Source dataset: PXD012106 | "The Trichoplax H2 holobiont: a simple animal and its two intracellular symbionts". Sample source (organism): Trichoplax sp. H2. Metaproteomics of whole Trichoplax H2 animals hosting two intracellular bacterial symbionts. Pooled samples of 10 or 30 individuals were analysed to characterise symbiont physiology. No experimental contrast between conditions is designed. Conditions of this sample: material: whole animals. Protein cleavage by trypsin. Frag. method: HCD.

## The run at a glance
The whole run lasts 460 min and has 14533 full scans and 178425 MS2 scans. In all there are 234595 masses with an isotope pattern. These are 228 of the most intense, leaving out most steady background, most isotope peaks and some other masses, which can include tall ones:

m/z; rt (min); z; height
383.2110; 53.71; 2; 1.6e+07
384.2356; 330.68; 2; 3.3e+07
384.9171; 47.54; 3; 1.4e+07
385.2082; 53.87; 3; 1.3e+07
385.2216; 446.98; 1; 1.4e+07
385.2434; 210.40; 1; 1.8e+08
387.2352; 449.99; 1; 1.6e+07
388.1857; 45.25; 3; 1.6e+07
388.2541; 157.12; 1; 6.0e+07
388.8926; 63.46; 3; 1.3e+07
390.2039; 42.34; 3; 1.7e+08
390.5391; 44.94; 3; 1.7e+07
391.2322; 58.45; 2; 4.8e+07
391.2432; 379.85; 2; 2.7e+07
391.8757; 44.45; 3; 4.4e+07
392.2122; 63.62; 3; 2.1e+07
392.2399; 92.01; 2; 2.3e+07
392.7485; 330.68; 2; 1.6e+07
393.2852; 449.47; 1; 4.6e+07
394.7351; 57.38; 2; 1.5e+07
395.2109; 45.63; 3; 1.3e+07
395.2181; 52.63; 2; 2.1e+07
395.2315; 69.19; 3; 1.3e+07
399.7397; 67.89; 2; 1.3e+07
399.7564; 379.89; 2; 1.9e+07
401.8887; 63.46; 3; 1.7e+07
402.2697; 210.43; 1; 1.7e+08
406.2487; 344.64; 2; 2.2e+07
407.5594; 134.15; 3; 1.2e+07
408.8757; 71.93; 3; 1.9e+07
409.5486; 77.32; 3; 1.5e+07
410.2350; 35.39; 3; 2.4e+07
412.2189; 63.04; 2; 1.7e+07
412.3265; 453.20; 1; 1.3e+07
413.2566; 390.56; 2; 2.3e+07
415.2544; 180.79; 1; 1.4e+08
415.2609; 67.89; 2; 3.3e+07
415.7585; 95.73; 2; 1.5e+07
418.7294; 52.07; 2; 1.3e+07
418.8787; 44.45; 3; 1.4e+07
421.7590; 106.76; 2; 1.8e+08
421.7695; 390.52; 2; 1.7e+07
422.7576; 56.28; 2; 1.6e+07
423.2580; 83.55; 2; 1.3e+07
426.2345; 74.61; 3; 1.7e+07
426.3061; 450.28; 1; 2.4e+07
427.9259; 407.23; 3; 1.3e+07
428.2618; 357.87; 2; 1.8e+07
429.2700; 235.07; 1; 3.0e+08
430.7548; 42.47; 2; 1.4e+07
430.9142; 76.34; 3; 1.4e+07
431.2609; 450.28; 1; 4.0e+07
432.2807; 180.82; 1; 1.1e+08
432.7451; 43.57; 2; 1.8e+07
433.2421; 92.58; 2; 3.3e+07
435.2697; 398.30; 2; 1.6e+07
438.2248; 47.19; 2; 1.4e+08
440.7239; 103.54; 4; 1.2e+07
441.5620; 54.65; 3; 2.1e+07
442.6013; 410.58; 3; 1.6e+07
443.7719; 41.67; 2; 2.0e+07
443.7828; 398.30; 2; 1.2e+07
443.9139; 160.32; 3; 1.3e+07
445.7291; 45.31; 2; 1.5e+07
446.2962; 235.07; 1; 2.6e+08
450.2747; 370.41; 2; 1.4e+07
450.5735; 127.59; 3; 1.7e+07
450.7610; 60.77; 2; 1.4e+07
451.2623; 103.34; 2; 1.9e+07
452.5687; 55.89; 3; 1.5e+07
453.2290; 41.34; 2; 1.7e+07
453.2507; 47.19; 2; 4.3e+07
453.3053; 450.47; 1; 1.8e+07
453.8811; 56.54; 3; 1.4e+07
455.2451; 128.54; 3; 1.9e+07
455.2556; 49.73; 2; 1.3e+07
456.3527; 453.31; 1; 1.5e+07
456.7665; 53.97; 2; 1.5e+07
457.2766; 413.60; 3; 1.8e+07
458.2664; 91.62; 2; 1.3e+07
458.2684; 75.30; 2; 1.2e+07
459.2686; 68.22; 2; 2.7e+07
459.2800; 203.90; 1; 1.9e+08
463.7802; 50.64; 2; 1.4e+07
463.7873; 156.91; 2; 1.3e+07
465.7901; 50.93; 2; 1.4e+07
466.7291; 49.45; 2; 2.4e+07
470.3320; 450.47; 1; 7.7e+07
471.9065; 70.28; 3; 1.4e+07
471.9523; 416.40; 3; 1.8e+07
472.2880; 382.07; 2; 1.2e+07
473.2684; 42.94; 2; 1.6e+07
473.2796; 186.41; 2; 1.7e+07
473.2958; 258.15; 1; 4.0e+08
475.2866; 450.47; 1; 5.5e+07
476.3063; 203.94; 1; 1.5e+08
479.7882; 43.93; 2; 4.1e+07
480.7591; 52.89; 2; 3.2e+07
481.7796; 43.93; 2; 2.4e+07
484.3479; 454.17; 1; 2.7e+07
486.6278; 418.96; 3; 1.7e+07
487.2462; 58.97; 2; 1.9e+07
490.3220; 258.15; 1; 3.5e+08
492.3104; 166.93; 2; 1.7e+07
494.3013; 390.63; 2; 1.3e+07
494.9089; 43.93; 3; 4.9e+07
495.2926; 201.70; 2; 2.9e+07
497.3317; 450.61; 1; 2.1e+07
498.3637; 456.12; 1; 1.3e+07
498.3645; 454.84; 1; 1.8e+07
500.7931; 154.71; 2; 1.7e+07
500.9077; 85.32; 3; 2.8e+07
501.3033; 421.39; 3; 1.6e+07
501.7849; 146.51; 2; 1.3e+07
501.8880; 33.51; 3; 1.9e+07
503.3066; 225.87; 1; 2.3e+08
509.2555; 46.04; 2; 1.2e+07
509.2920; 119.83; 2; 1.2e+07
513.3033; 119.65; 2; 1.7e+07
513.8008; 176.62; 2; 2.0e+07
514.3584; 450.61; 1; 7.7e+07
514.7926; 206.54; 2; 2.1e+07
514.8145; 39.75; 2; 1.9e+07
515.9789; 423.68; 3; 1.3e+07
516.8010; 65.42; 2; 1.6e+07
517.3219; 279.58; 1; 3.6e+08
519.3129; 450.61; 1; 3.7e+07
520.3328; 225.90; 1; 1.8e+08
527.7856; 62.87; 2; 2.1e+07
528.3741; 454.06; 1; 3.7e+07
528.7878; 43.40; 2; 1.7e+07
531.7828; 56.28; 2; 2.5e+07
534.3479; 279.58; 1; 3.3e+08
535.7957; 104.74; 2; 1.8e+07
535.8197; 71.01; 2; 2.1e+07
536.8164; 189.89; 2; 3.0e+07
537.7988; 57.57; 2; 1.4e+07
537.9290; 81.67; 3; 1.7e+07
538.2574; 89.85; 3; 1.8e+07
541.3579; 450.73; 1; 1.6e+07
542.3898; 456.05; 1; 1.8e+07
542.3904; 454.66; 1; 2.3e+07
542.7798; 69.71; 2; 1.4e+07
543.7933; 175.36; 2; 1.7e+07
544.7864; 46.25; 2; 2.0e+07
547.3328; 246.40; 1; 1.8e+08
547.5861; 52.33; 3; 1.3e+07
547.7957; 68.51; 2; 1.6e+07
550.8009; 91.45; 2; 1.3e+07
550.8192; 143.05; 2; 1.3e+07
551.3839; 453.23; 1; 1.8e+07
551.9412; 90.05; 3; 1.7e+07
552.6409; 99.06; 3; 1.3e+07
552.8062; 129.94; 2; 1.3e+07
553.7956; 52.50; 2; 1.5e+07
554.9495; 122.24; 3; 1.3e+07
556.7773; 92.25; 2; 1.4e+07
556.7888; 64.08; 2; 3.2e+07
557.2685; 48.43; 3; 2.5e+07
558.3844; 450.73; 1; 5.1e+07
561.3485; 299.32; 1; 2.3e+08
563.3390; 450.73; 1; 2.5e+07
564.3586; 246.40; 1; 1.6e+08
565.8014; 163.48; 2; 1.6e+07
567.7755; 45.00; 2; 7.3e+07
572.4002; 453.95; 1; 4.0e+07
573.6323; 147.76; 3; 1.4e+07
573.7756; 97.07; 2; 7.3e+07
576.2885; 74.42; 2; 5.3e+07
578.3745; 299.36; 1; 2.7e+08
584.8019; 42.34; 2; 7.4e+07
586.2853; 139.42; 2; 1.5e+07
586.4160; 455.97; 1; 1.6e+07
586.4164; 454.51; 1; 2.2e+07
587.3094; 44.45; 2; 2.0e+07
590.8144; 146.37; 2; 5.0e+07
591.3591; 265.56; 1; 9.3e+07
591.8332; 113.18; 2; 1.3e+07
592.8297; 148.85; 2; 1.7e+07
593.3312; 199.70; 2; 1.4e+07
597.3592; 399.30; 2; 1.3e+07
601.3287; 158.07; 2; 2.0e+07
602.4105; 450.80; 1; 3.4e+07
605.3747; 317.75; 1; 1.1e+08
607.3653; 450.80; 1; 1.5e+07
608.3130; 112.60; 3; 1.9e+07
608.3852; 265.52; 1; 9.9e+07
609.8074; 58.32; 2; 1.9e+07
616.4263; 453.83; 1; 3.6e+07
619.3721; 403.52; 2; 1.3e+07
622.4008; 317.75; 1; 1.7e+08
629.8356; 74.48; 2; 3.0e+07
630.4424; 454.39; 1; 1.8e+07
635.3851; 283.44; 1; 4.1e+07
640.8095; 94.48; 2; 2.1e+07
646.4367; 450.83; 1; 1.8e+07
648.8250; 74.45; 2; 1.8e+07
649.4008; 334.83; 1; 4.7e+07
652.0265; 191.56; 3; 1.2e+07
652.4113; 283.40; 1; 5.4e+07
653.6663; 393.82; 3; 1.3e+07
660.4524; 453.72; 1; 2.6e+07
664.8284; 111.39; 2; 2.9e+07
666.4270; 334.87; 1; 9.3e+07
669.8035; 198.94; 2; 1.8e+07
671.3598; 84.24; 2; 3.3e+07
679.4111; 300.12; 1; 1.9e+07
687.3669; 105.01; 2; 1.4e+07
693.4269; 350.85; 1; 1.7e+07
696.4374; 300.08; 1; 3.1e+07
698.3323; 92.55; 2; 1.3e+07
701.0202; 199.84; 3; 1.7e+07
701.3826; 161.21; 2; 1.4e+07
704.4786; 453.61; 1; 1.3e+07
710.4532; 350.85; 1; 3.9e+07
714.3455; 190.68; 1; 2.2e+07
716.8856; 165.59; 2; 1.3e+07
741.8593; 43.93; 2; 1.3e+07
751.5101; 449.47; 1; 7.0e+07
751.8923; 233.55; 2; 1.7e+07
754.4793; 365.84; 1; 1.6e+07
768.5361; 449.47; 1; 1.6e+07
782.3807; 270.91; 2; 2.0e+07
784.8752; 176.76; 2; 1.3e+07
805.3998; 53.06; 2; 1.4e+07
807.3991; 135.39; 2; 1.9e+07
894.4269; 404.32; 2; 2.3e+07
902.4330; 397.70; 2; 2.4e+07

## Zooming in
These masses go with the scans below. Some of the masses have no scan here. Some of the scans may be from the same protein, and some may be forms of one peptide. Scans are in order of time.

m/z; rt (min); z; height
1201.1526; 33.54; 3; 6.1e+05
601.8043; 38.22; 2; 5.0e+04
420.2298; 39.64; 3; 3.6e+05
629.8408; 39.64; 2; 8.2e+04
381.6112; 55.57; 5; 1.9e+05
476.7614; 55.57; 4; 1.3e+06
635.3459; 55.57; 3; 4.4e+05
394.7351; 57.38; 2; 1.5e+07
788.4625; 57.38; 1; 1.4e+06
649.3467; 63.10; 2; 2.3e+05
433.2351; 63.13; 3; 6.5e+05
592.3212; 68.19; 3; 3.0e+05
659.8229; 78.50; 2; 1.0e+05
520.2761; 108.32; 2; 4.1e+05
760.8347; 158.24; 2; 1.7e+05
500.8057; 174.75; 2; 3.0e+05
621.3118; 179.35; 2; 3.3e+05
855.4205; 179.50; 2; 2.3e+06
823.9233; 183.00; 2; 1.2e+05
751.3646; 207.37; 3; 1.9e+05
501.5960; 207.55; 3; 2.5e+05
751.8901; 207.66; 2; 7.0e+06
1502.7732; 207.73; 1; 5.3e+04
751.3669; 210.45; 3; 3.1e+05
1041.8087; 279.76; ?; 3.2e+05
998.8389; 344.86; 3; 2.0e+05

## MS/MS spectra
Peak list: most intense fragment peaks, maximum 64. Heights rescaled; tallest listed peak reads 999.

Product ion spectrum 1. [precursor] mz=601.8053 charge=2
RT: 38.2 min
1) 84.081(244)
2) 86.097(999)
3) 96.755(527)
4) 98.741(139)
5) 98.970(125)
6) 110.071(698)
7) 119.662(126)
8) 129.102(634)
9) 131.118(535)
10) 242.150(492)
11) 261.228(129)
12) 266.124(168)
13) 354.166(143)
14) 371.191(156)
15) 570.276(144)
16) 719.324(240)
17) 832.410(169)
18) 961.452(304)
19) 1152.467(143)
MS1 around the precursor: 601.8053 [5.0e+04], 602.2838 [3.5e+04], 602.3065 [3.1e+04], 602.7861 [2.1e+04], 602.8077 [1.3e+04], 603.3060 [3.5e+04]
Possible sequences: {"LQELSSSHSSK": "90%"}
Source protein: Pseudouridylate synthase 7 homolog (TRIADDRAFT_23629, B3RVM0, Trichoplax adhaerens)
Peaks accounted for: 86.097 is imm. L/I | 110.071 is imm. H | 129.102 is y1-H2O | 242.150 is b2 | 961.452 is y9 | 84.081 is imm. K-NH3 | 719.324 is y7 | 832.410 is y8 | 371.191 is b3 | 354.166 is b3-NH3

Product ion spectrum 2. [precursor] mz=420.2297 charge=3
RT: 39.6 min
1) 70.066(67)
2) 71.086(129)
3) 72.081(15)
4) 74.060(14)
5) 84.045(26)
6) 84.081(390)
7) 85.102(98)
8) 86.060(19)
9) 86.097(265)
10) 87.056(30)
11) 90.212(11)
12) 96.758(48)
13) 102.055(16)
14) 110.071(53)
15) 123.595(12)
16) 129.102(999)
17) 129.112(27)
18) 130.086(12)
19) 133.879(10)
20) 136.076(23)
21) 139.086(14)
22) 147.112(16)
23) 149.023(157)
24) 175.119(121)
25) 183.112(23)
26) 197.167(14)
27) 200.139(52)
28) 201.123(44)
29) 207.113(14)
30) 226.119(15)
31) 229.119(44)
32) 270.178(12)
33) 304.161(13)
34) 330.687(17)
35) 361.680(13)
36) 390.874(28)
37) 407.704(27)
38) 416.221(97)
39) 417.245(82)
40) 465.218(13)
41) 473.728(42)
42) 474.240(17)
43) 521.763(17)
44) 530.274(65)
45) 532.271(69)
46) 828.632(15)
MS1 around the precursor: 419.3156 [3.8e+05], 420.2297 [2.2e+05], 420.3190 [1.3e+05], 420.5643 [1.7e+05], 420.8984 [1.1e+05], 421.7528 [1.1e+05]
Possible sequences: {"AKLDGNKDLER": "99%"}
Source protein: Isocitrate dehydrogenase [NADP] (TRIADDRAFT_23270, B3RRC0, Trichoplax adhaerens)
Peaks accounted for: 84.081 is imm. K-NH3 | 86.097 is imm. L/I | 175.119 is y1 | 416.221 is y7²⁺ | 417.245 is y3 | 532.271 is y4 | 530.274 is y9²⁺ | 200.139 is b2 | 473.728 is y8²⁺ | 87.056 is imm. N | 129.112 is imm. R | 407.704 is y7-NH3²⁺ | 84.045 is imm. E-H2O | 183.112 is b2-NH3 | 521.763 is y9-NH3²⁺ | 330.687 is y5²⁺ | 102.055 is imm. E | 304.161 is y2 | 465.218 is y8-NH3²⁺

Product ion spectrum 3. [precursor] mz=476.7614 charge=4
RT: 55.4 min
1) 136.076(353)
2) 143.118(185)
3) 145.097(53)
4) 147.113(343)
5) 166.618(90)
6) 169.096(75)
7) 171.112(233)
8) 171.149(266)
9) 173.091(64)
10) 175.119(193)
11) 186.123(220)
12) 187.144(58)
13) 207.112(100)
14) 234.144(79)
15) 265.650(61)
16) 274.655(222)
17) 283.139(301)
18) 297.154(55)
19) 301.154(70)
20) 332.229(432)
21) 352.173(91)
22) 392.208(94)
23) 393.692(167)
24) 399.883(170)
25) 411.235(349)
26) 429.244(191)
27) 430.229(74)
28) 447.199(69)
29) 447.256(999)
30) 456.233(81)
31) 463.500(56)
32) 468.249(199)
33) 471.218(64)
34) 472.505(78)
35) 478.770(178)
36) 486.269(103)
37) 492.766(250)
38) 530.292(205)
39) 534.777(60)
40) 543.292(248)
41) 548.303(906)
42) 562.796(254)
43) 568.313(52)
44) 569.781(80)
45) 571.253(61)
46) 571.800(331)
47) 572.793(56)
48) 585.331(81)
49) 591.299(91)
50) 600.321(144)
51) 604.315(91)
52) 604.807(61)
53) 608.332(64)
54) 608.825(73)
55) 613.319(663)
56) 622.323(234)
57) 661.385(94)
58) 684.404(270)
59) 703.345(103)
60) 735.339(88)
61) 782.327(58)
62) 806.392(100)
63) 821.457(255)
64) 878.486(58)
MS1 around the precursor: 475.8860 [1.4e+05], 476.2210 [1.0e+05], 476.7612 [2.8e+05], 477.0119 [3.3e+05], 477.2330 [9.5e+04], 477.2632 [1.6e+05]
Possible sequences: {"KGQTAVVHYTGTLTN(+0.98)GKK": "95%"}
Source protein: peptidylprolyl isomerase (TRIADDRAFT_50462, B3S1U6, Trichoplax adhaerens)
Peaks accounted for: 447.256 is y4 | 548.303 is y5 | 613.319 is b12-H2O²⁺ | 332.229 is y3 | 136.076 is imm. Y | 411.235 is b8²⁺ | 147.113 is y1 | 571.800 is b11²⁺ | 684.404 is b7 | 821.457 is b8 | 562.796 is b11-H2O²⁺ | 492.766 is b9²⁺ | 543.292 is b10²⁺ | 622.323 is b12²⁺ | 171.112 is AV internal | 274.655 is y5²⁺ | 186.123 is b2 | 530.292 is y5-H2O | 468.249 is b5-H2O | 429.244 is y4-H2O | 143.118 is AV-CO internal | 486.269 is b5 | 661.385 is y6 | 166.618 is y3²⁺ | 585.331 is b6 | 472.505 is precursor-NH3⁴⁺ | 169.096 is b2-NH3 | 430.229 is y4-NH3 | 173.091 is TA internal | 265.650 is y5-H2O²⁺ | 534.777 is b10-NH3²⁺ | 297.154 is b3-NH3 | 145.097 is TA-CO internal | 568.313 is b6-NH3

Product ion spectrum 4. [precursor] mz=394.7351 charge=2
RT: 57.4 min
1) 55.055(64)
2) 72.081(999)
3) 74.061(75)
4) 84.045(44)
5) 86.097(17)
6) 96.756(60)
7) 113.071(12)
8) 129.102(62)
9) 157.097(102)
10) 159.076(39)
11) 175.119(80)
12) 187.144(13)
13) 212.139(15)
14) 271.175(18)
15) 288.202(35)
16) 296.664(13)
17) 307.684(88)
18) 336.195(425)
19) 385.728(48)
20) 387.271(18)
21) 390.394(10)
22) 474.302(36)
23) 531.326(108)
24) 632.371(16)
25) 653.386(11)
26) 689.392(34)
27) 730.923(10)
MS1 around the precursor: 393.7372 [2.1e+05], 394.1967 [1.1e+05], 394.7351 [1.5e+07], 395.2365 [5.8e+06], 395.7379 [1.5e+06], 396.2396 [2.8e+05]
Possible sequences: {"VGTGSVIR": "99%"}
Source protein: peptidylprolyl isomerase (TRIADDRAFT_50462, B3S1U6, Trichoplax adhaerens)
Peaks accounted for: 72.081 is imm. V | 336.195 is y7-H2O²⁺ | 531.326 is y5 | 157.097 is b2 | 307.684 is y6-H2O²⁺ | 175.119 is y1 | 74.061 is imm. T | 129.102 is a2 | 385.728 is precursor-H2O²⁺ | 159.076 is GT internal | 474.302 is y4 | 288.202 is y2 | 689.392 is y7 | 387.271 is y3 | 271.175 is y2-NH3 | 86.097 is imm. L/I | 632.371 is y6

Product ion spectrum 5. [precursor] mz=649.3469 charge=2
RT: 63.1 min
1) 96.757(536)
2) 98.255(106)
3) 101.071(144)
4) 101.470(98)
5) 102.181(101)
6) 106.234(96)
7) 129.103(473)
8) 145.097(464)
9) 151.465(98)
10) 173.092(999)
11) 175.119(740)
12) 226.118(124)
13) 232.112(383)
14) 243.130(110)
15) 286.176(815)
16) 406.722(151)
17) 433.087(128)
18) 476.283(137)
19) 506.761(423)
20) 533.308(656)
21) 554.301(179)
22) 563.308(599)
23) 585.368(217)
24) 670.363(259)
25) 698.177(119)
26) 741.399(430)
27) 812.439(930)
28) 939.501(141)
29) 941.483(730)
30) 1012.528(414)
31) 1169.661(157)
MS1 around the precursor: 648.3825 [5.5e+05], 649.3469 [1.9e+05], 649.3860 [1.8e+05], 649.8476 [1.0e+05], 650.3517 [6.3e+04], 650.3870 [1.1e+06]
Possible sequences: {"TALAEAAHGTVTR": "99%"}
Source protein: Isocitrate dehydrogenase [NADP] (TRIADDRAFT_23270, B3RRC0, Trichoplax adhaerens)
Peaks accounted for: 173.092 is b2 | 812.439 is y8 | 286.176 is b3 | 175.119 is y1 | 941.483 is y9 | 533.308 is y5 | 563.308 is y11²⁺ | 145.097 is a2 | 741.399 is y7 | 506.761 is y10²⁺ | 1012.528 is y10 | 670.363 is y6 | 554.301 is y11-H2O²⁺ | 406.722 is y8²⁺ | 476.283 is y4

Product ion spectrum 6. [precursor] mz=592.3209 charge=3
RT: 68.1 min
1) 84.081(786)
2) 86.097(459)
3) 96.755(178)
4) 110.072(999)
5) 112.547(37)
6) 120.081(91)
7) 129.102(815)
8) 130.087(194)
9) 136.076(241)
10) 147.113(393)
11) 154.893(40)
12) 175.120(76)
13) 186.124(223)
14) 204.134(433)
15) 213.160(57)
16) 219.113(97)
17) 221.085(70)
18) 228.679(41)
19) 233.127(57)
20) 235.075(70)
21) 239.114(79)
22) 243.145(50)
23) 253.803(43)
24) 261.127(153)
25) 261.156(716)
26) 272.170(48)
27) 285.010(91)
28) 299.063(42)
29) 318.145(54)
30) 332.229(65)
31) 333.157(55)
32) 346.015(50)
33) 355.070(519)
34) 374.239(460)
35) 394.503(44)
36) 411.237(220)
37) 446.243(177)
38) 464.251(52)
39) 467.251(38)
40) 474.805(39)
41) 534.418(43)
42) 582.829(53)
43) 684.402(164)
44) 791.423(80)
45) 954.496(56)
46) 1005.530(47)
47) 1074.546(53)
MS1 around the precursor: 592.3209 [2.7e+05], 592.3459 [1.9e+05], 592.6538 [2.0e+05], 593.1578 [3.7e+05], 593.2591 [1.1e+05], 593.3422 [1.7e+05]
Compared with scan 3, the neutral mass is about 129.08 Da lighter. Recurring here: scan 3's b2, b7, b8²⁺ and y1.
Possible sequences: {"KGQTAVVHYTGTLTNGK": "90%"}
Source protein: peptidylprolyl isomerase (TRIADDRAFT_50462, B3S1U6, Trichoplax adhaerens)
Peaks accounted for: 110.072 is imm. H | 129.102 is y1-H2O | 84.081 is imm. K-NH3 | 86.097 is imm. L/I | 204.134 is y2 | 147.113 is y1 | 136.076 is imm. Y | 186.124 is b2 | 411.237 is b8²⁺ | 130.087 is y1-NH3 | 684.402 is b7 | 791.423 is y8 | 954.496 is y9

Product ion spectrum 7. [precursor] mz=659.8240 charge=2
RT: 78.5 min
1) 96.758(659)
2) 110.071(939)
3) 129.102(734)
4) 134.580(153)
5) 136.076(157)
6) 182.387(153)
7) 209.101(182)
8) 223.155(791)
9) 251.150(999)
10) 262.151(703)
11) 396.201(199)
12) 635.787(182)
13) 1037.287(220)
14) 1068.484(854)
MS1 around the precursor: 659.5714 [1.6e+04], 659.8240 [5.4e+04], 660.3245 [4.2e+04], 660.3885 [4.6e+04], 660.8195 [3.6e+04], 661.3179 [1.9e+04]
Possible sequences: {"HLYQLEASDSR": "60%", "other": "40%"}
Source protein: Dystroglycan 1 (TRIADDRAFT_60041, B3S750, Trichoplax adhaerens), if the peptide is right
Peaks accounted for: 251.150 is b2 | 110.071 is imm. H | 1068.484 is y9 | 223.155 is a2 | 262.151 is y2 | 396.201 is b3-H2O | 136.076 is imm. Y

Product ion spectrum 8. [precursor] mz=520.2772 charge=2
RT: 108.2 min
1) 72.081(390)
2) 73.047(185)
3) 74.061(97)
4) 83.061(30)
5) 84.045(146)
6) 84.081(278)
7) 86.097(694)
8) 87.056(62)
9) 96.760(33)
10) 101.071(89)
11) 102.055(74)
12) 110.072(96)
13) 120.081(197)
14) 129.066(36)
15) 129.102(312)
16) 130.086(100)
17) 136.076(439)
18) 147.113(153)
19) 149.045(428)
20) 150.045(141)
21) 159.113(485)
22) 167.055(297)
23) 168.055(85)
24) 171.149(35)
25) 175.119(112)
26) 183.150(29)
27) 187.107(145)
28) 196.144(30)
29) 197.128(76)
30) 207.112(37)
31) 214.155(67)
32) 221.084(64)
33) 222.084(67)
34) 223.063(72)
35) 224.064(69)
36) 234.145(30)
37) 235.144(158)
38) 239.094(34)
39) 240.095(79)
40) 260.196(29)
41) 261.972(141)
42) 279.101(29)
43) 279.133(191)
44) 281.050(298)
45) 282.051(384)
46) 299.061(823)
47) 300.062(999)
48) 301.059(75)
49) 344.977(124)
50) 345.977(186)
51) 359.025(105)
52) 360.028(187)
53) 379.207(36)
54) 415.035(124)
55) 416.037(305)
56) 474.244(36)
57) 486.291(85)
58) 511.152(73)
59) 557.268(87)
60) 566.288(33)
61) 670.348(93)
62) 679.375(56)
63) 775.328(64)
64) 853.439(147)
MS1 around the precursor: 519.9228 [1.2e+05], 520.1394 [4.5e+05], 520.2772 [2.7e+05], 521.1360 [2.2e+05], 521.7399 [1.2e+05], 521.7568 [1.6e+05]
Possible sequences: {"SVSSIEVYR": "80%", "other": "20%"}
Source protein: Dystroglycan 1 (TRIADDRAFT_60041, B3S750, Trichoplax adhaerens), if the peptide is right
Peaks accounted for: 86.097 is imm. L/I | 159.113 is a2 | 136.076 is imm. Y | 72.081 is imm. V | 853.439 is y7 | 84.045 is imm. E-H2O | 187.107 is b2 | 175.119 is y1 | 102.055 is imm. E | 679.375 is y5 | 566.288 is y4

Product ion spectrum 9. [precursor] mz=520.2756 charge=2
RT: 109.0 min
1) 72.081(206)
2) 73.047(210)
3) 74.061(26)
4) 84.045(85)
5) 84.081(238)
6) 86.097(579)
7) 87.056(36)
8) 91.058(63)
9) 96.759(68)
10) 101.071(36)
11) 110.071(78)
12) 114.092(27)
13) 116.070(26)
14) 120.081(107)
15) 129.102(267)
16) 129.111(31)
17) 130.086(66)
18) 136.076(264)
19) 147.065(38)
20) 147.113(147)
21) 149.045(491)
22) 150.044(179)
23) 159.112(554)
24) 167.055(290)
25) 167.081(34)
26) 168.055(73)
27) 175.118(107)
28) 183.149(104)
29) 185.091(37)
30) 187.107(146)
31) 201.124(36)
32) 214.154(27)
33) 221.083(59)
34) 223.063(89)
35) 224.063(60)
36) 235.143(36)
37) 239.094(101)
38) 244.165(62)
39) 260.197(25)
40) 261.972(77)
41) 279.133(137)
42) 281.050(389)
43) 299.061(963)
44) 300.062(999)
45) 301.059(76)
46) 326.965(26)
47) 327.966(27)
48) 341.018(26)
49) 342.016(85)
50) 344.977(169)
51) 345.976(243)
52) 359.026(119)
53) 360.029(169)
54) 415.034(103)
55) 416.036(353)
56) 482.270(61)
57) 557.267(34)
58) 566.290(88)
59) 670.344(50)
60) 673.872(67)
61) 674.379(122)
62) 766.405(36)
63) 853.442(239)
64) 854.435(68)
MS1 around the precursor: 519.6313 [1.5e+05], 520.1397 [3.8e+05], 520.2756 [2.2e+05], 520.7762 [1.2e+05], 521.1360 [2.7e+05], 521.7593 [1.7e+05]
Possible sequences: {"SVSSIEVYR": "95%"}
Source protein: Dystroglycan 1 (TRIADDRAFT_60041, B3S750, Trichoplax adhaerens)
Peaks accounted for: 86.097 is imm. L/I | 159.112 is a2 | 136.076 is imm. Y | 853.442 is y7 | 72.081 is imm. V | 187.107 is b2 | 175.118 is y1 | 566.290 is y4 | 84.045 is imm. E-H2O | 766.405 is y6 | 129.111 is imm. R

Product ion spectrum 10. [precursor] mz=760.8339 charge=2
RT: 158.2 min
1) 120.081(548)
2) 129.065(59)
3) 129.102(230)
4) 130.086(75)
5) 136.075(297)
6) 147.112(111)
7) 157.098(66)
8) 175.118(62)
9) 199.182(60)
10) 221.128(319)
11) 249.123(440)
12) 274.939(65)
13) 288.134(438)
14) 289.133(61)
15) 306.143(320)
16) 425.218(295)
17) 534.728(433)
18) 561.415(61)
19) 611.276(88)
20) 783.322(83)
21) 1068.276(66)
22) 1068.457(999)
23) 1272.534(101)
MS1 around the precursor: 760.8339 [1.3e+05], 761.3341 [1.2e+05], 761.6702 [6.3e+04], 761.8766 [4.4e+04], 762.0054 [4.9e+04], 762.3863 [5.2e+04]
Possible sequences: {"FTGFPTSGDEGSYR": "99%"}
Source protein: Dystroglycan 1 (TRIADDRAFT_60041, B3S750, Trichoplax adhaerens)
Peaks accounted for: 1068.457 is y10 | 120.081 is imm. F | 249.123 is b2 | 288.134 is b3-H2O | 534.728 is y10²⁺ | 306.143 is b3 | 221.128 is a2 | 136.075 is imm. Y | 425.218 is y3 | 1272.534 is y12 | 611.276 is y5 | 783.322 is y7 | 175.118 is y1

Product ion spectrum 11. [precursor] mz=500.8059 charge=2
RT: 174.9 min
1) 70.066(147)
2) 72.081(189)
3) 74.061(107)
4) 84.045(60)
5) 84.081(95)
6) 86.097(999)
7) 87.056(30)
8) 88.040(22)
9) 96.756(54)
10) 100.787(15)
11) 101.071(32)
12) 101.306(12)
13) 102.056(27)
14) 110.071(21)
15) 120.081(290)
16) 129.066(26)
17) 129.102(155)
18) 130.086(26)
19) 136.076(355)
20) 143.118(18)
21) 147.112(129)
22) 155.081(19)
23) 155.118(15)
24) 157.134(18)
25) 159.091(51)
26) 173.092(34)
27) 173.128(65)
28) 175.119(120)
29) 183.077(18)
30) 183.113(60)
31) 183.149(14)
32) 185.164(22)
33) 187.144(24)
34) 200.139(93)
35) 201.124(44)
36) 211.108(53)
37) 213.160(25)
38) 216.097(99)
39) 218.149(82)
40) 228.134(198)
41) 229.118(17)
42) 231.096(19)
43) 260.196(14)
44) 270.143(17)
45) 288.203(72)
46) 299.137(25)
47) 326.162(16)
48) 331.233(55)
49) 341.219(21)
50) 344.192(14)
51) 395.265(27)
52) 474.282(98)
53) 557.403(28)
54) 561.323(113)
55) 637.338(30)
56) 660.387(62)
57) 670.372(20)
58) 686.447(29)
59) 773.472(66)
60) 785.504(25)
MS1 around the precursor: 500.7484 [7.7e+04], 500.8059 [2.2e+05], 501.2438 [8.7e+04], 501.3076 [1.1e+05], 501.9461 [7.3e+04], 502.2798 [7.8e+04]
Possible sequences: {"INLVTEIAK": "99%"}
Source protein: Dystroglycan 1 (TRIADDRAFT_60041, B3S750, Trichoplax adhaerens)
Peaks accounted for: 86.097 is imm. L/I | 228.134 is b2 | 72.081 is imm. V | 129.102 is y1-H2O | 147.112 is y1 | 561.323 is y5 | 74.061 is imm. T | 84.081 is imm. K-NH3 | 200.139 is a2 | 218.149 is y2 | 773.472 is y7 | 660.387 is y6 | 84.045 is imm. E-H2O | 331.233 is y3 | 211.108 is b2-NH3 | 201.124 is y2-NH3 | 87.056 is imm. N | 102.056 is imm. E | 130.086 is y1-NH3 | 213.160 is LV internal | 185.164 is LV-CO internal | 341.219 is b3 | 670.372 is b6 | 231.096 is TE internal

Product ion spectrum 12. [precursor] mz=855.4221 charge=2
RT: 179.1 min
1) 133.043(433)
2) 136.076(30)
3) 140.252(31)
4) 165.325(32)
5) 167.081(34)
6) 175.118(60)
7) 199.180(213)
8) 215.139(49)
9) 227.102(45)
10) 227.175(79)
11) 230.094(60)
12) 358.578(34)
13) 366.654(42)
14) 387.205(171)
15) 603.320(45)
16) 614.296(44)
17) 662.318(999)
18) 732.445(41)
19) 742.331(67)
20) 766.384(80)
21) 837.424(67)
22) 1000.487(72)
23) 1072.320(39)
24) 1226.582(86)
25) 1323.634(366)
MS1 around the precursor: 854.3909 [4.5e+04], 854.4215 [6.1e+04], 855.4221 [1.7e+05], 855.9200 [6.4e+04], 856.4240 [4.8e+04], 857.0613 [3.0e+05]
Possible sequences: {"LIC(+57.02)PPEYAYGSQGVR": "99%"}
Source protein: peptidylprolyl isomerase (TRIADDRAFT_50462, B3S1U6, Trichoplax adhaerens)
Peaks accounted for: 662.318 is y12²⁺ | 133.043 is imm. C(cam) | 1323.634 is y12 | 199.180 is a2 | 387.205 is b3 | 1226.582 is y11 | 766.384 is y7 | 227.175 is b2 | 1000.487 is y9 | 837.424 is y8 | 742.331 is y13²⁺ | 175.118 is y1 | 227.102 is PE internal | 603.320 is y6 | 136.076 is imm. Y

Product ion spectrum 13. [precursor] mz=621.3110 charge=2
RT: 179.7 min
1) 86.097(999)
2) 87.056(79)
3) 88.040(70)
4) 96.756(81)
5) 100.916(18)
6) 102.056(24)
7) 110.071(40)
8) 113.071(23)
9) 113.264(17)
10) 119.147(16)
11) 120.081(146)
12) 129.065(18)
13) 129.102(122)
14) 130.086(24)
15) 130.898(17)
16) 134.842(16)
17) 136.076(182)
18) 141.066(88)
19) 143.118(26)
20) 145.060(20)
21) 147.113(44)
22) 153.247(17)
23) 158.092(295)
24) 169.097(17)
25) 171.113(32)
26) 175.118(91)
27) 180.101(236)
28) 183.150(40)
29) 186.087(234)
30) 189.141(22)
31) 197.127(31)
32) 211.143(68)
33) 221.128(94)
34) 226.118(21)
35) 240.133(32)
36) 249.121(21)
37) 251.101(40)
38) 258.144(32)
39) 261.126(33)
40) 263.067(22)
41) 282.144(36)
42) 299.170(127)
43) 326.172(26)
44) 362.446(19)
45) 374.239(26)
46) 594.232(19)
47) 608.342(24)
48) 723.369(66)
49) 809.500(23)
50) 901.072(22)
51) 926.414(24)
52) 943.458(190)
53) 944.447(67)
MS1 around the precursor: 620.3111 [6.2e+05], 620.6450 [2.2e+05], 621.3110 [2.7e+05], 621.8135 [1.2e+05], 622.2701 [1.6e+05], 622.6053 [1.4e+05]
Possible sequences: {"NAIGYDSFNIK": "99%"}
Source protein: Dystroglycan 1 (TRIADDRAFT_60041, B3S750, Trichoplax adhaerens)
Peaks accounted for: 86.097 is imm. L/I | 158.092 is a2 | 186.087 is b2 | 943.458 is y8 | 136.076 is imm. Y | 120.081 is imm. F | 299.170 is b3 | 129.102 is y1-H2O | 87.056 is a1 | 88.040 is imm. D | 723.369 is y6 | 147.113 is y1 | 282.144 is b3-NH3 | 171.113 is IG internal | 374.239 is y3 | 143.118 is IG-CO internal | 926.414 is y8-NH3 | 608.342 is y5 | 130.086 is y1-NH3

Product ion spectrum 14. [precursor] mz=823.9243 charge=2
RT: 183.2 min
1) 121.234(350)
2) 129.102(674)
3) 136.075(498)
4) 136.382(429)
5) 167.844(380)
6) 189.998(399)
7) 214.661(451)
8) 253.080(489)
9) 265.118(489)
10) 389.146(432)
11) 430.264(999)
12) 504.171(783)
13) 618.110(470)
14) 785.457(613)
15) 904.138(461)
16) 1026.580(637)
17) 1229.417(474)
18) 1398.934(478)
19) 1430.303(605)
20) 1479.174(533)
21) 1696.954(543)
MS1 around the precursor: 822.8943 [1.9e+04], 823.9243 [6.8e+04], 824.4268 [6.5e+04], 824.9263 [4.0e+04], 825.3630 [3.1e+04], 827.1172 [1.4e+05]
Possible sequences: {"EYNDVIQIQNPSVK": "60%", "other": "40%"}
Source protein: Uncharacterized protein (TRIADDRAFT_14791, B3RU08, Trichoplax adhaerens), if the peptide is right
Peaks accounted for: 430.264 is y4 | 504.171 is b4-H2O | 129.102 is y1-H2O | 1026.580 is y9 | 785.457 is y7 | 136.075 is imm. Y | 265.118 is a2 | 389.146 is b3-H2O

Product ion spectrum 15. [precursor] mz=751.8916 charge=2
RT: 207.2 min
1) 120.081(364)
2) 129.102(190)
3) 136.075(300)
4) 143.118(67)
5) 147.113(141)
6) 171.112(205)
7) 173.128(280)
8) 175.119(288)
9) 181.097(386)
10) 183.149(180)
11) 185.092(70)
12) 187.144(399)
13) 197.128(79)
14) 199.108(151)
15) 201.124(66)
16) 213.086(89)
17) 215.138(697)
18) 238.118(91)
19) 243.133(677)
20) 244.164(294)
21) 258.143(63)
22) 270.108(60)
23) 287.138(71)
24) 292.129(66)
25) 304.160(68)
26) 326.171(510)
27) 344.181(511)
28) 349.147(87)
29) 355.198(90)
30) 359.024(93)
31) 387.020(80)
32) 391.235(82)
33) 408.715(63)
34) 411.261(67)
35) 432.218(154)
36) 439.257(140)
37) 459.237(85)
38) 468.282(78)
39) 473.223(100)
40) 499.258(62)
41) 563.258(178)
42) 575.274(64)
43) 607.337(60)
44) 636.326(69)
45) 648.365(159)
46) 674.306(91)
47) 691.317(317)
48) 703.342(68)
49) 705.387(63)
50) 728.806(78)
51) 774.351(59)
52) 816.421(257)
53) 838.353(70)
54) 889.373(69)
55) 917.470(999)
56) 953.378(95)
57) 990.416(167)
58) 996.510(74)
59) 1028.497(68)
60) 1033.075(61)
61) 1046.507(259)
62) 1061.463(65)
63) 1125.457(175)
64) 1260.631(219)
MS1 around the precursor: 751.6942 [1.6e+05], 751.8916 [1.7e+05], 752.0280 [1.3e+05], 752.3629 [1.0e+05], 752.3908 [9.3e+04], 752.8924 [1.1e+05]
Possible sequences: {"IETIEPGDGVTFPK": "99%"}
Source protein: peptidylprolyl isomerase (TRIADDRAFT_50462, B3S1U6, Trichoplax adhaerens)
Peaks accounted for: 917.470 is y9 | 215.138 is a2 | 243.133 is b2 | 344.181 is b3 | 326.171 is b3-H2O | 120.081 is imm. F | 244.164 is y2 | 173.128 is VT-CO internal | 1046.507 is y10 | 1260.631 is y12 | 129.102 is y1-H2O | 648.365 is y6 | 147.113 is y1 | 439.257 is b4-H2O | 473.223 is ETIE internal | 459.237 is y9²⁺ | 391.235 is y3 | 1028.497 is y10-H2O | 201.124 is VT internal | 258.143 is GVT internal | 270.108 is PGD internal

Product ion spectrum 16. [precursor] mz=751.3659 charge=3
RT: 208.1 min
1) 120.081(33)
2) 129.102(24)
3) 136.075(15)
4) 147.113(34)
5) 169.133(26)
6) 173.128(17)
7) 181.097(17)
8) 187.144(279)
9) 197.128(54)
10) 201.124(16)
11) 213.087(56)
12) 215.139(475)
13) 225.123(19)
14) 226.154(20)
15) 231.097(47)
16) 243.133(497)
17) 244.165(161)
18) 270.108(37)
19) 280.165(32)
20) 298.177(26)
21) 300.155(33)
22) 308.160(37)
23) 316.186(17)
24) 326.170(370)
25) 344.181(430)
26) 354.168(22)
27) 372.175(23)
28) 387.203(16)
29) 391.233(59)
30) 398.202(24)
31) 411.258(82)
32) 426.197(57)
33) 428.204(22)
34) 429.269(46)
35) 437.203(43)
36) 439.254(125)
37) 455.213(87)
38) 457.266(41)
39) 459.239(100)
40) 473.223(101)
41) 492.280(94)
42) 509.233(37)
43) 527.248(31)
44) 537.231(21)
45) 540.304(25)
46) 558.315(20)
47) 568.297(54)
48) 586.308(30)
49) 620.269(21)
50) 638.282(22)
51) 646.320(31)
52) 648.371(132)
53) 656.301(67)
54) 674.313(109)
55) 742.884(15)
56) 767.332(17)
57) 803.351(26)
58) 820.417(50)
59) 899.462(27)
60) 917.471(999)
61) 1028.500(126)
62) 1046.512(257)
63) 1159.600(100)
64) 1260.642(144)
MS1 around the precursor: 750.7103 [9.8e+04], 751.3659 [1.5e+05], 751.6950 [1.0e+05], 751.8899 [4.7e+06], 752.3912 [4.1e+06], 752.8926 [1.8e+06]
Relative to scan 15, this peptide measures about 749.31 Da heavier. Recurring here: that scan's y1, y2, y3, y6, y9, y9²⁺, y10 and y12.
Possible sequences: {"(+42.01)-MSGEFRIETIEPGDGVTFPK": "99%"}
Source protein: peptidylprolyl isomerase (TRIADDRAFT_50462, B3S1U6, Trichoplax adhaerens)
Peaks accounted for: 917.471 is y9 | 344.181 is IET internal | 326.170 is IET-H2O internal | 1046.512 is y10 | 244.165 is y2 | 1260.642 is y12 | 648.371 is y6 | 1028.500 is y10-H2O | 473.223 is ETIE internal | 459.239 is y9²⁺ | 1159.600 is y11 | 492.280 is y4 | 391.233 is y3 | 426.197 is PGDGV internal | 820.417 is y8 | 457.266 is IETI internal | 270.108 is PGD internal | 147.113 is y1 | 120.081 is imm. F | 527.248 is PGDGVT internal | 899.462 is y9-H2O | 129.102 is y1-H2O | 226.154 is y2-H2O | 742.884 is y14-H2O²⁺

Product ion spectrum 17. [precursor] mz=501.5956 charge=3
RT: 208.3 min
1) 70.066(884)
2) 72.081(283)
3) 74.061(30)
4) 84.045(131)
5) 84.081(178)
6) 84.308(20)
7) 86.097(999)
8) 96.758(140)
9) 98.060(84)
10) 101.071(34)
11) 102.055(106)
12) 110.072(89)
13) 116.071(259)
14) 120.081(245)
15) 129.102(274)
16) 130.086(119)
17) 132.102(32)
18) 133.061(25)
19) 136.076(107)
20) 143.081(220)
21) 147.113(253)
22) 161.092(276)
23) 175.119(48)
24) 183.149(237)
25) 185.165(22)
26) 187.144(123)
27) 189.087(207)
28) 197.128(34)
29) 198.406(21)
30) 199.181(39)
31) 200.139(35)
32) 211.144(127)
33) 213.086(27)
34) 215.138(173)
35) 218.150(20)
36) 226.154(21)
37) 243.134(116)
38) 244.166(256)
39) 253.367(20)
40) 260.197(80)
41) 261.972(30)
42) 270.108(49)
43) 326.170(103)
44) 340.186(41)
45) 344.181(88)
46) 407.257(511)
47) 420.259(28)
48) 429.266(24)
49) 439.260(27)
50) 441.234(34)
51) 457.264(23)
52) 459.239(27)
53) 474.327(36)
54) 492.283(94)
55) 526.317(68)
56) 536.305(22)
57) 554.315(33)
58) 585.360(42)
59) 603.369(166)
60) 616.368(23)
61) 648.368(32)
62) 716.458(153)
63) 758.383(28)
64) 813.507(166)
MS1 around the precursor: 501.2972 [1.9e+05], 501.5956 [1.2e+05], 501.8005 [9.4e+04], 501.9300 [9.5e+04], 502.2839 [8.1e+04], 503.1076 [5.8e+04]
Same neutral mass as scan 15, at another charge. The peaks in common include scan 15's b2, b3, y1, y2, y6 and y9²⁺.
Possible sequences: {"IETIEPGDGVTFPK": "99%"}
Source protein: peptidylprolyl isomerase (TRIADDRAFT_50462, B3S1U6, Trichoplax adhaerens)
Peaks accounted for: 86.097 is imm. L/I | 70.066 is imm. P | 72.081 is imm. V | 129.102 is y1-H2O | 244.166 is y2 | 147.113 is y1 | 120.081 is imm. F | 84.081 is imm. K-NH3 | 215.138 is a2 | 84.045 is imm. E-H2O | 130.086 is y1-NH3 | 243.134 is b2 | 102.055 is imm. E | 326.170 is b3-H2O | 492.283 is y4 | 344.181 is b3 | 270.108 is PGD internal | 340.186 is IEP internal | 441.234 is TIEP internal | 648.368 is y6 | 74.061 is y1²⁺ | 439.260 is b4-H2O | 459.239 is y9²⁺ | 457.264 is b4 | 226.154 is y2-H2O

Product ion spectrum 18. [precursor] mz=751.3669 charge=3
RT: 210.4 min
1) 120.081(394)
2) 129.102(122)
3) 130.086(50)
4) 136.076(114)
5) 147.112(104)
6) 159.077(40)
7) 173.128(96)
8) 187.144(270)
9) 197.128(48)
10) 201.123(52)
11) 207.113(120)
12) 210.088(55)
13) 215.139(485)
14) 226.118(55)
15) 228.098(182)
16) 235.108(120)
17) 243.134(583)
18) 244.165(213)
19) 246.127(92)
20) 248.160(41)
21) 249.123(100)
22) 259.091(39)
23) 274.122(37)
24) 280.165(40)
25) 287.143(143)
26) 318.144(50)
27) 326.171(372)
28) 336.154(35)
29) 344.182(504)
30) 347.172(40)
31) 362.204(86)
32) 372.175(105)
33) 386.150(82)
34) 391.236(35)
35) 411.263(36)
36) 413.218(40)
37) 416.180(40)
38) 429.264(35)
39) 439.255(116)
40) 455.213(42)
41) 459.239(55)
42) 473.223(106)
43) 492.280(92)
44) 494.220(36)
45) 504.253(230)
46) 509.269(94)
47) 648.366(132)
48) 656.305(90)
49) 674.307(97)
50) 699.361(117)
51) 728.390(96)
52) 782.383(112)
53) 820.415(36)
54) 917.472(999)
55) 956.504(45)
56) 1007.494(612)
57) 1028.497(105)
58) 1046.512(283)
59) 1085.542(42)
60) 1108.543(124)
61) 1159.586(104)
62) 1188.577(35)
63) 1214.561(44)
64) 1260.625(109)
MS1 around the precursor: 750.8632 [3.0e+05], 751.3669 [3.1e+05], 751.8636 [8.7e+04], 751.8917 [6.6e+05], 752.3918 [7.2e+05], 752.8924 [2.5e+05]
The same precursor as scan 16, but 2 min later. Recurring here: scan 16's y4, y6, y8, y9, y9²⁺, y10, y11 and y12.
Possible sequences: {"(+42.01)-MSGEFRIETIEPGDGVTFPK": "99%"}
Source protein: peptidylprolyl isomerase (TRIADDRAFT_50462, B3S1U6, Trichoplax adhaerens)
Peaks accounted for: 917.472 is y9 | 344.182 is IET internal | 120.081 is imm. F | 326.171 is IET-H2O internal | 1046.512 is y10 | 244.165 is y2 | 648.366 is y6 | 129.102 is y1-H2O | 1260.625 is y12 | 473.223 is ETIE internal | 1028.497 is y10-H2O | 1159.586 is y11 | 147.112 is y1 | 492.280 is y4 | 459.239 is y9²⁺ | 130.086 is y1-NH3 | 820.415 is y8 | 1188.577 is b10-H2O | 391.236 is y3
Likely interfering peptide: ASSFTPQC(+57.02)LFNTK (2+, m/z 750.86): 159.077 is b2 | 248.160 is y2 | 362.204 is y3 | 494.220 is b5 | 509.269 is y4 | 782.383 is y6 | 1007.494 is y8 | 1108.543 is y9

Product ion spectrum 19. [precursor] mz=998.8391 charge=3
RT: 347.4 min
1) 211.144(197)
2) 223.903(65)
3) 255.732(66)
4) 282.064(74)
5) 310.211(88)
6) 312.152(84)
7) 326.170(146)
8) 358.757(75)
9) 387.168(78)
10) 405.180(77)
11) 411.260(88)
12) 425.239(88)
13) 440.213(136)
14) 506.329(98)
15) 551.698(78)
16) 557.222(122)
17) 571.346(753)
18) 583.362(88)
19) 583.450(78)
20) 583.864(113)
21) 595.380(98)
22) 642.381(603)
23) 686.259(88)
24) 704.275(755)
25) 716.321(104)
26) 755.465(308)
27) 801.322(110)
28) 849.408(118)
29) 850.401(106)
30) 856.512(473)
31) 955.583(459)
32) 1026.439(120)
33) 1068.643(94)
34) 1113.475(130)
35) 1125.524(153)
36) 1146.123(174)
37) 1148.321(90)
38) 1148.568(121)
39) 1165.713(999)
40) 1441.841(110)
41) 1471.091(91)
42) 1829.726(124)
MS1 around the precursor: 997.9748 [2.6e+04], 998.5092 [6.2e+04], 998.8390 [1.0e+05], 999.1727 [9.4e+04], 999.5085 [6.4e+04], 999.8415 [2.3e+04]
Possible sequences: no confident match

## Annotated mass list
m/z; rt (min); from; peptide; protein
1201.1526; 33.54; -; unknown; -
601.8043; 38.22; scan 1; LQELSSSHSSK; Pseudouridylate synthase 7 homolog (B3RVM0)
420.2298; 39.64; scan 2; AKLDGNKDLER; Isocitrate dehydrogenase [NADP] (B3RRC0)
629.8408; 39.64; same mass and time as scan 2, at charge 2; AKLDGNKDLER; Isocitrate dehydrogenase [NADP] (B3RRC0)
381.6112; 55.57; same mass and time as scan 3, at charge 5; KGQTAVVHYTGTLTN(+0.98)GKK; peptidylprolyl isomerase (B3S1U6)
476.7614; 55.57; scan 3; KGQTAVVHYTGTLTN(+0.98)GKK; peptidylprolyl isomerase (B3S1U6)
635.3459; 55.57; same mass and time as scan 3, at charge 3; KGQTAVVHYTGTLTN(+0.98)GKK; peptidylprolyl isomerase (B3S1U6)
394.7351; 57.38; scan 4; VGTGSVIR; peptidylprolyl isomerase (B3S1U6)
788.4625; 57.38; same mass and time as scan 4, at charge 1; VGTGSVIR; peptidylprolyl isomerase (B3S1U6)
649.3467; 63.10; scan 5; TALAEAAHGTVTR; Isocitrate dehydrogenase [NADP] (B3RRC0)
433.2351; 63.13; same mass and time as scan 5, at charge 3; TALAEAAHGTVTR; Isocitrate dehydrogenase [NADP] (B3RRC0)
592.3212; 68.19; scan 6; KGQTAVVHYTGTLTNGK; peptidylprolyl isomerase (B3S1U6)
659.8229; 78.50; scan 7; HLYQLEASDSR (uncertain); Dystroglycan 1 (B3S750), if the peptide is right
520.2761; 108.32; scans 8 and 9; SVSSIEVYR; Dystroglycan 1 (B3S750)
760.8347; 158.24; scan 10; FTGFPTSGDEGSYR; Dystroglycan 1 (B3S750)
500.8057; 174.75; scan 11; INLVTEIAK; Dystroglycan 1 (B3S750)
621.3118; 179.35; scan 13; NAIGYDSFNIK; Dystroglycan 1 (B3S750)
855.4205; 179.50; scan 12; LIC(+57.02)PPEYAYGSQGVR; peptidylprolyl isomerase (B3S1U6)
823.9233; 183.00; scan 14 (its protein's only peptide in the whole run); EYNDVIQIQNPSVK (uncertain); Uncharacterized protein (B3RU08), if the peptide is right (rests on one peptide)
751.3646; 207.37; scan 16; (+42.01)-MSGEFRIETIEPGDGVTFPK; peptidylprolyl isomerase (B3S1U6)
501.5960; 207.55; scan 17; IETIEPGDGVTFPK; peptidylprolyl isomerase (B3S1U6)
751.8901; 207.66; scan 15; IETIEPGDGVTFPK; peptidylprolyl isomerase (B3S1U6)
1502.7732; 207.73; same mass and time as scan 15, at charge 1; IETIEPGDGVTFPK; peptidylprolyl isomerase (B3S1U6)
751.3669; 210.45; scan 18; (+42.01)-MSGEFRIETIEPGDGVTFPK; peptidylprolyl isomerase (B3S1U6)
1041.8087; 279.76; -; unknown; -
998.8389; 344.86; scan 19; unknown; -

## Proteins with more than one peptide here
- Scans 2 and 5: 2 peptides of Isocitrate dehydrogenase [NADP] (TRIADDRAFT_23270, B3RRC0, Trichoplax adhaerens). These scans cover residues 306-318 and 348-358 of its 414 residues.
- Scans 3, 4, 6, 12, 15, 16, 17 and 18: 6 peptides of peptidylprolyl isomerase (TRIADDRAFT_50462, B3S1U6, Trichoplax adhaerens). These scans cover residues 1-38, 53-60 and 77-91 of its 113 residues.
- Scans 9, 10, 11 and 13: 4 peptides of Dystroglycan 1 (TRIADDRAFT_60041, B3S750, Trichoplax adhaerens). These scans cover residues 62-75, 527-535, 652-662 and 693-701 of its 890 residues. Scans 7 and 8 may belong here too.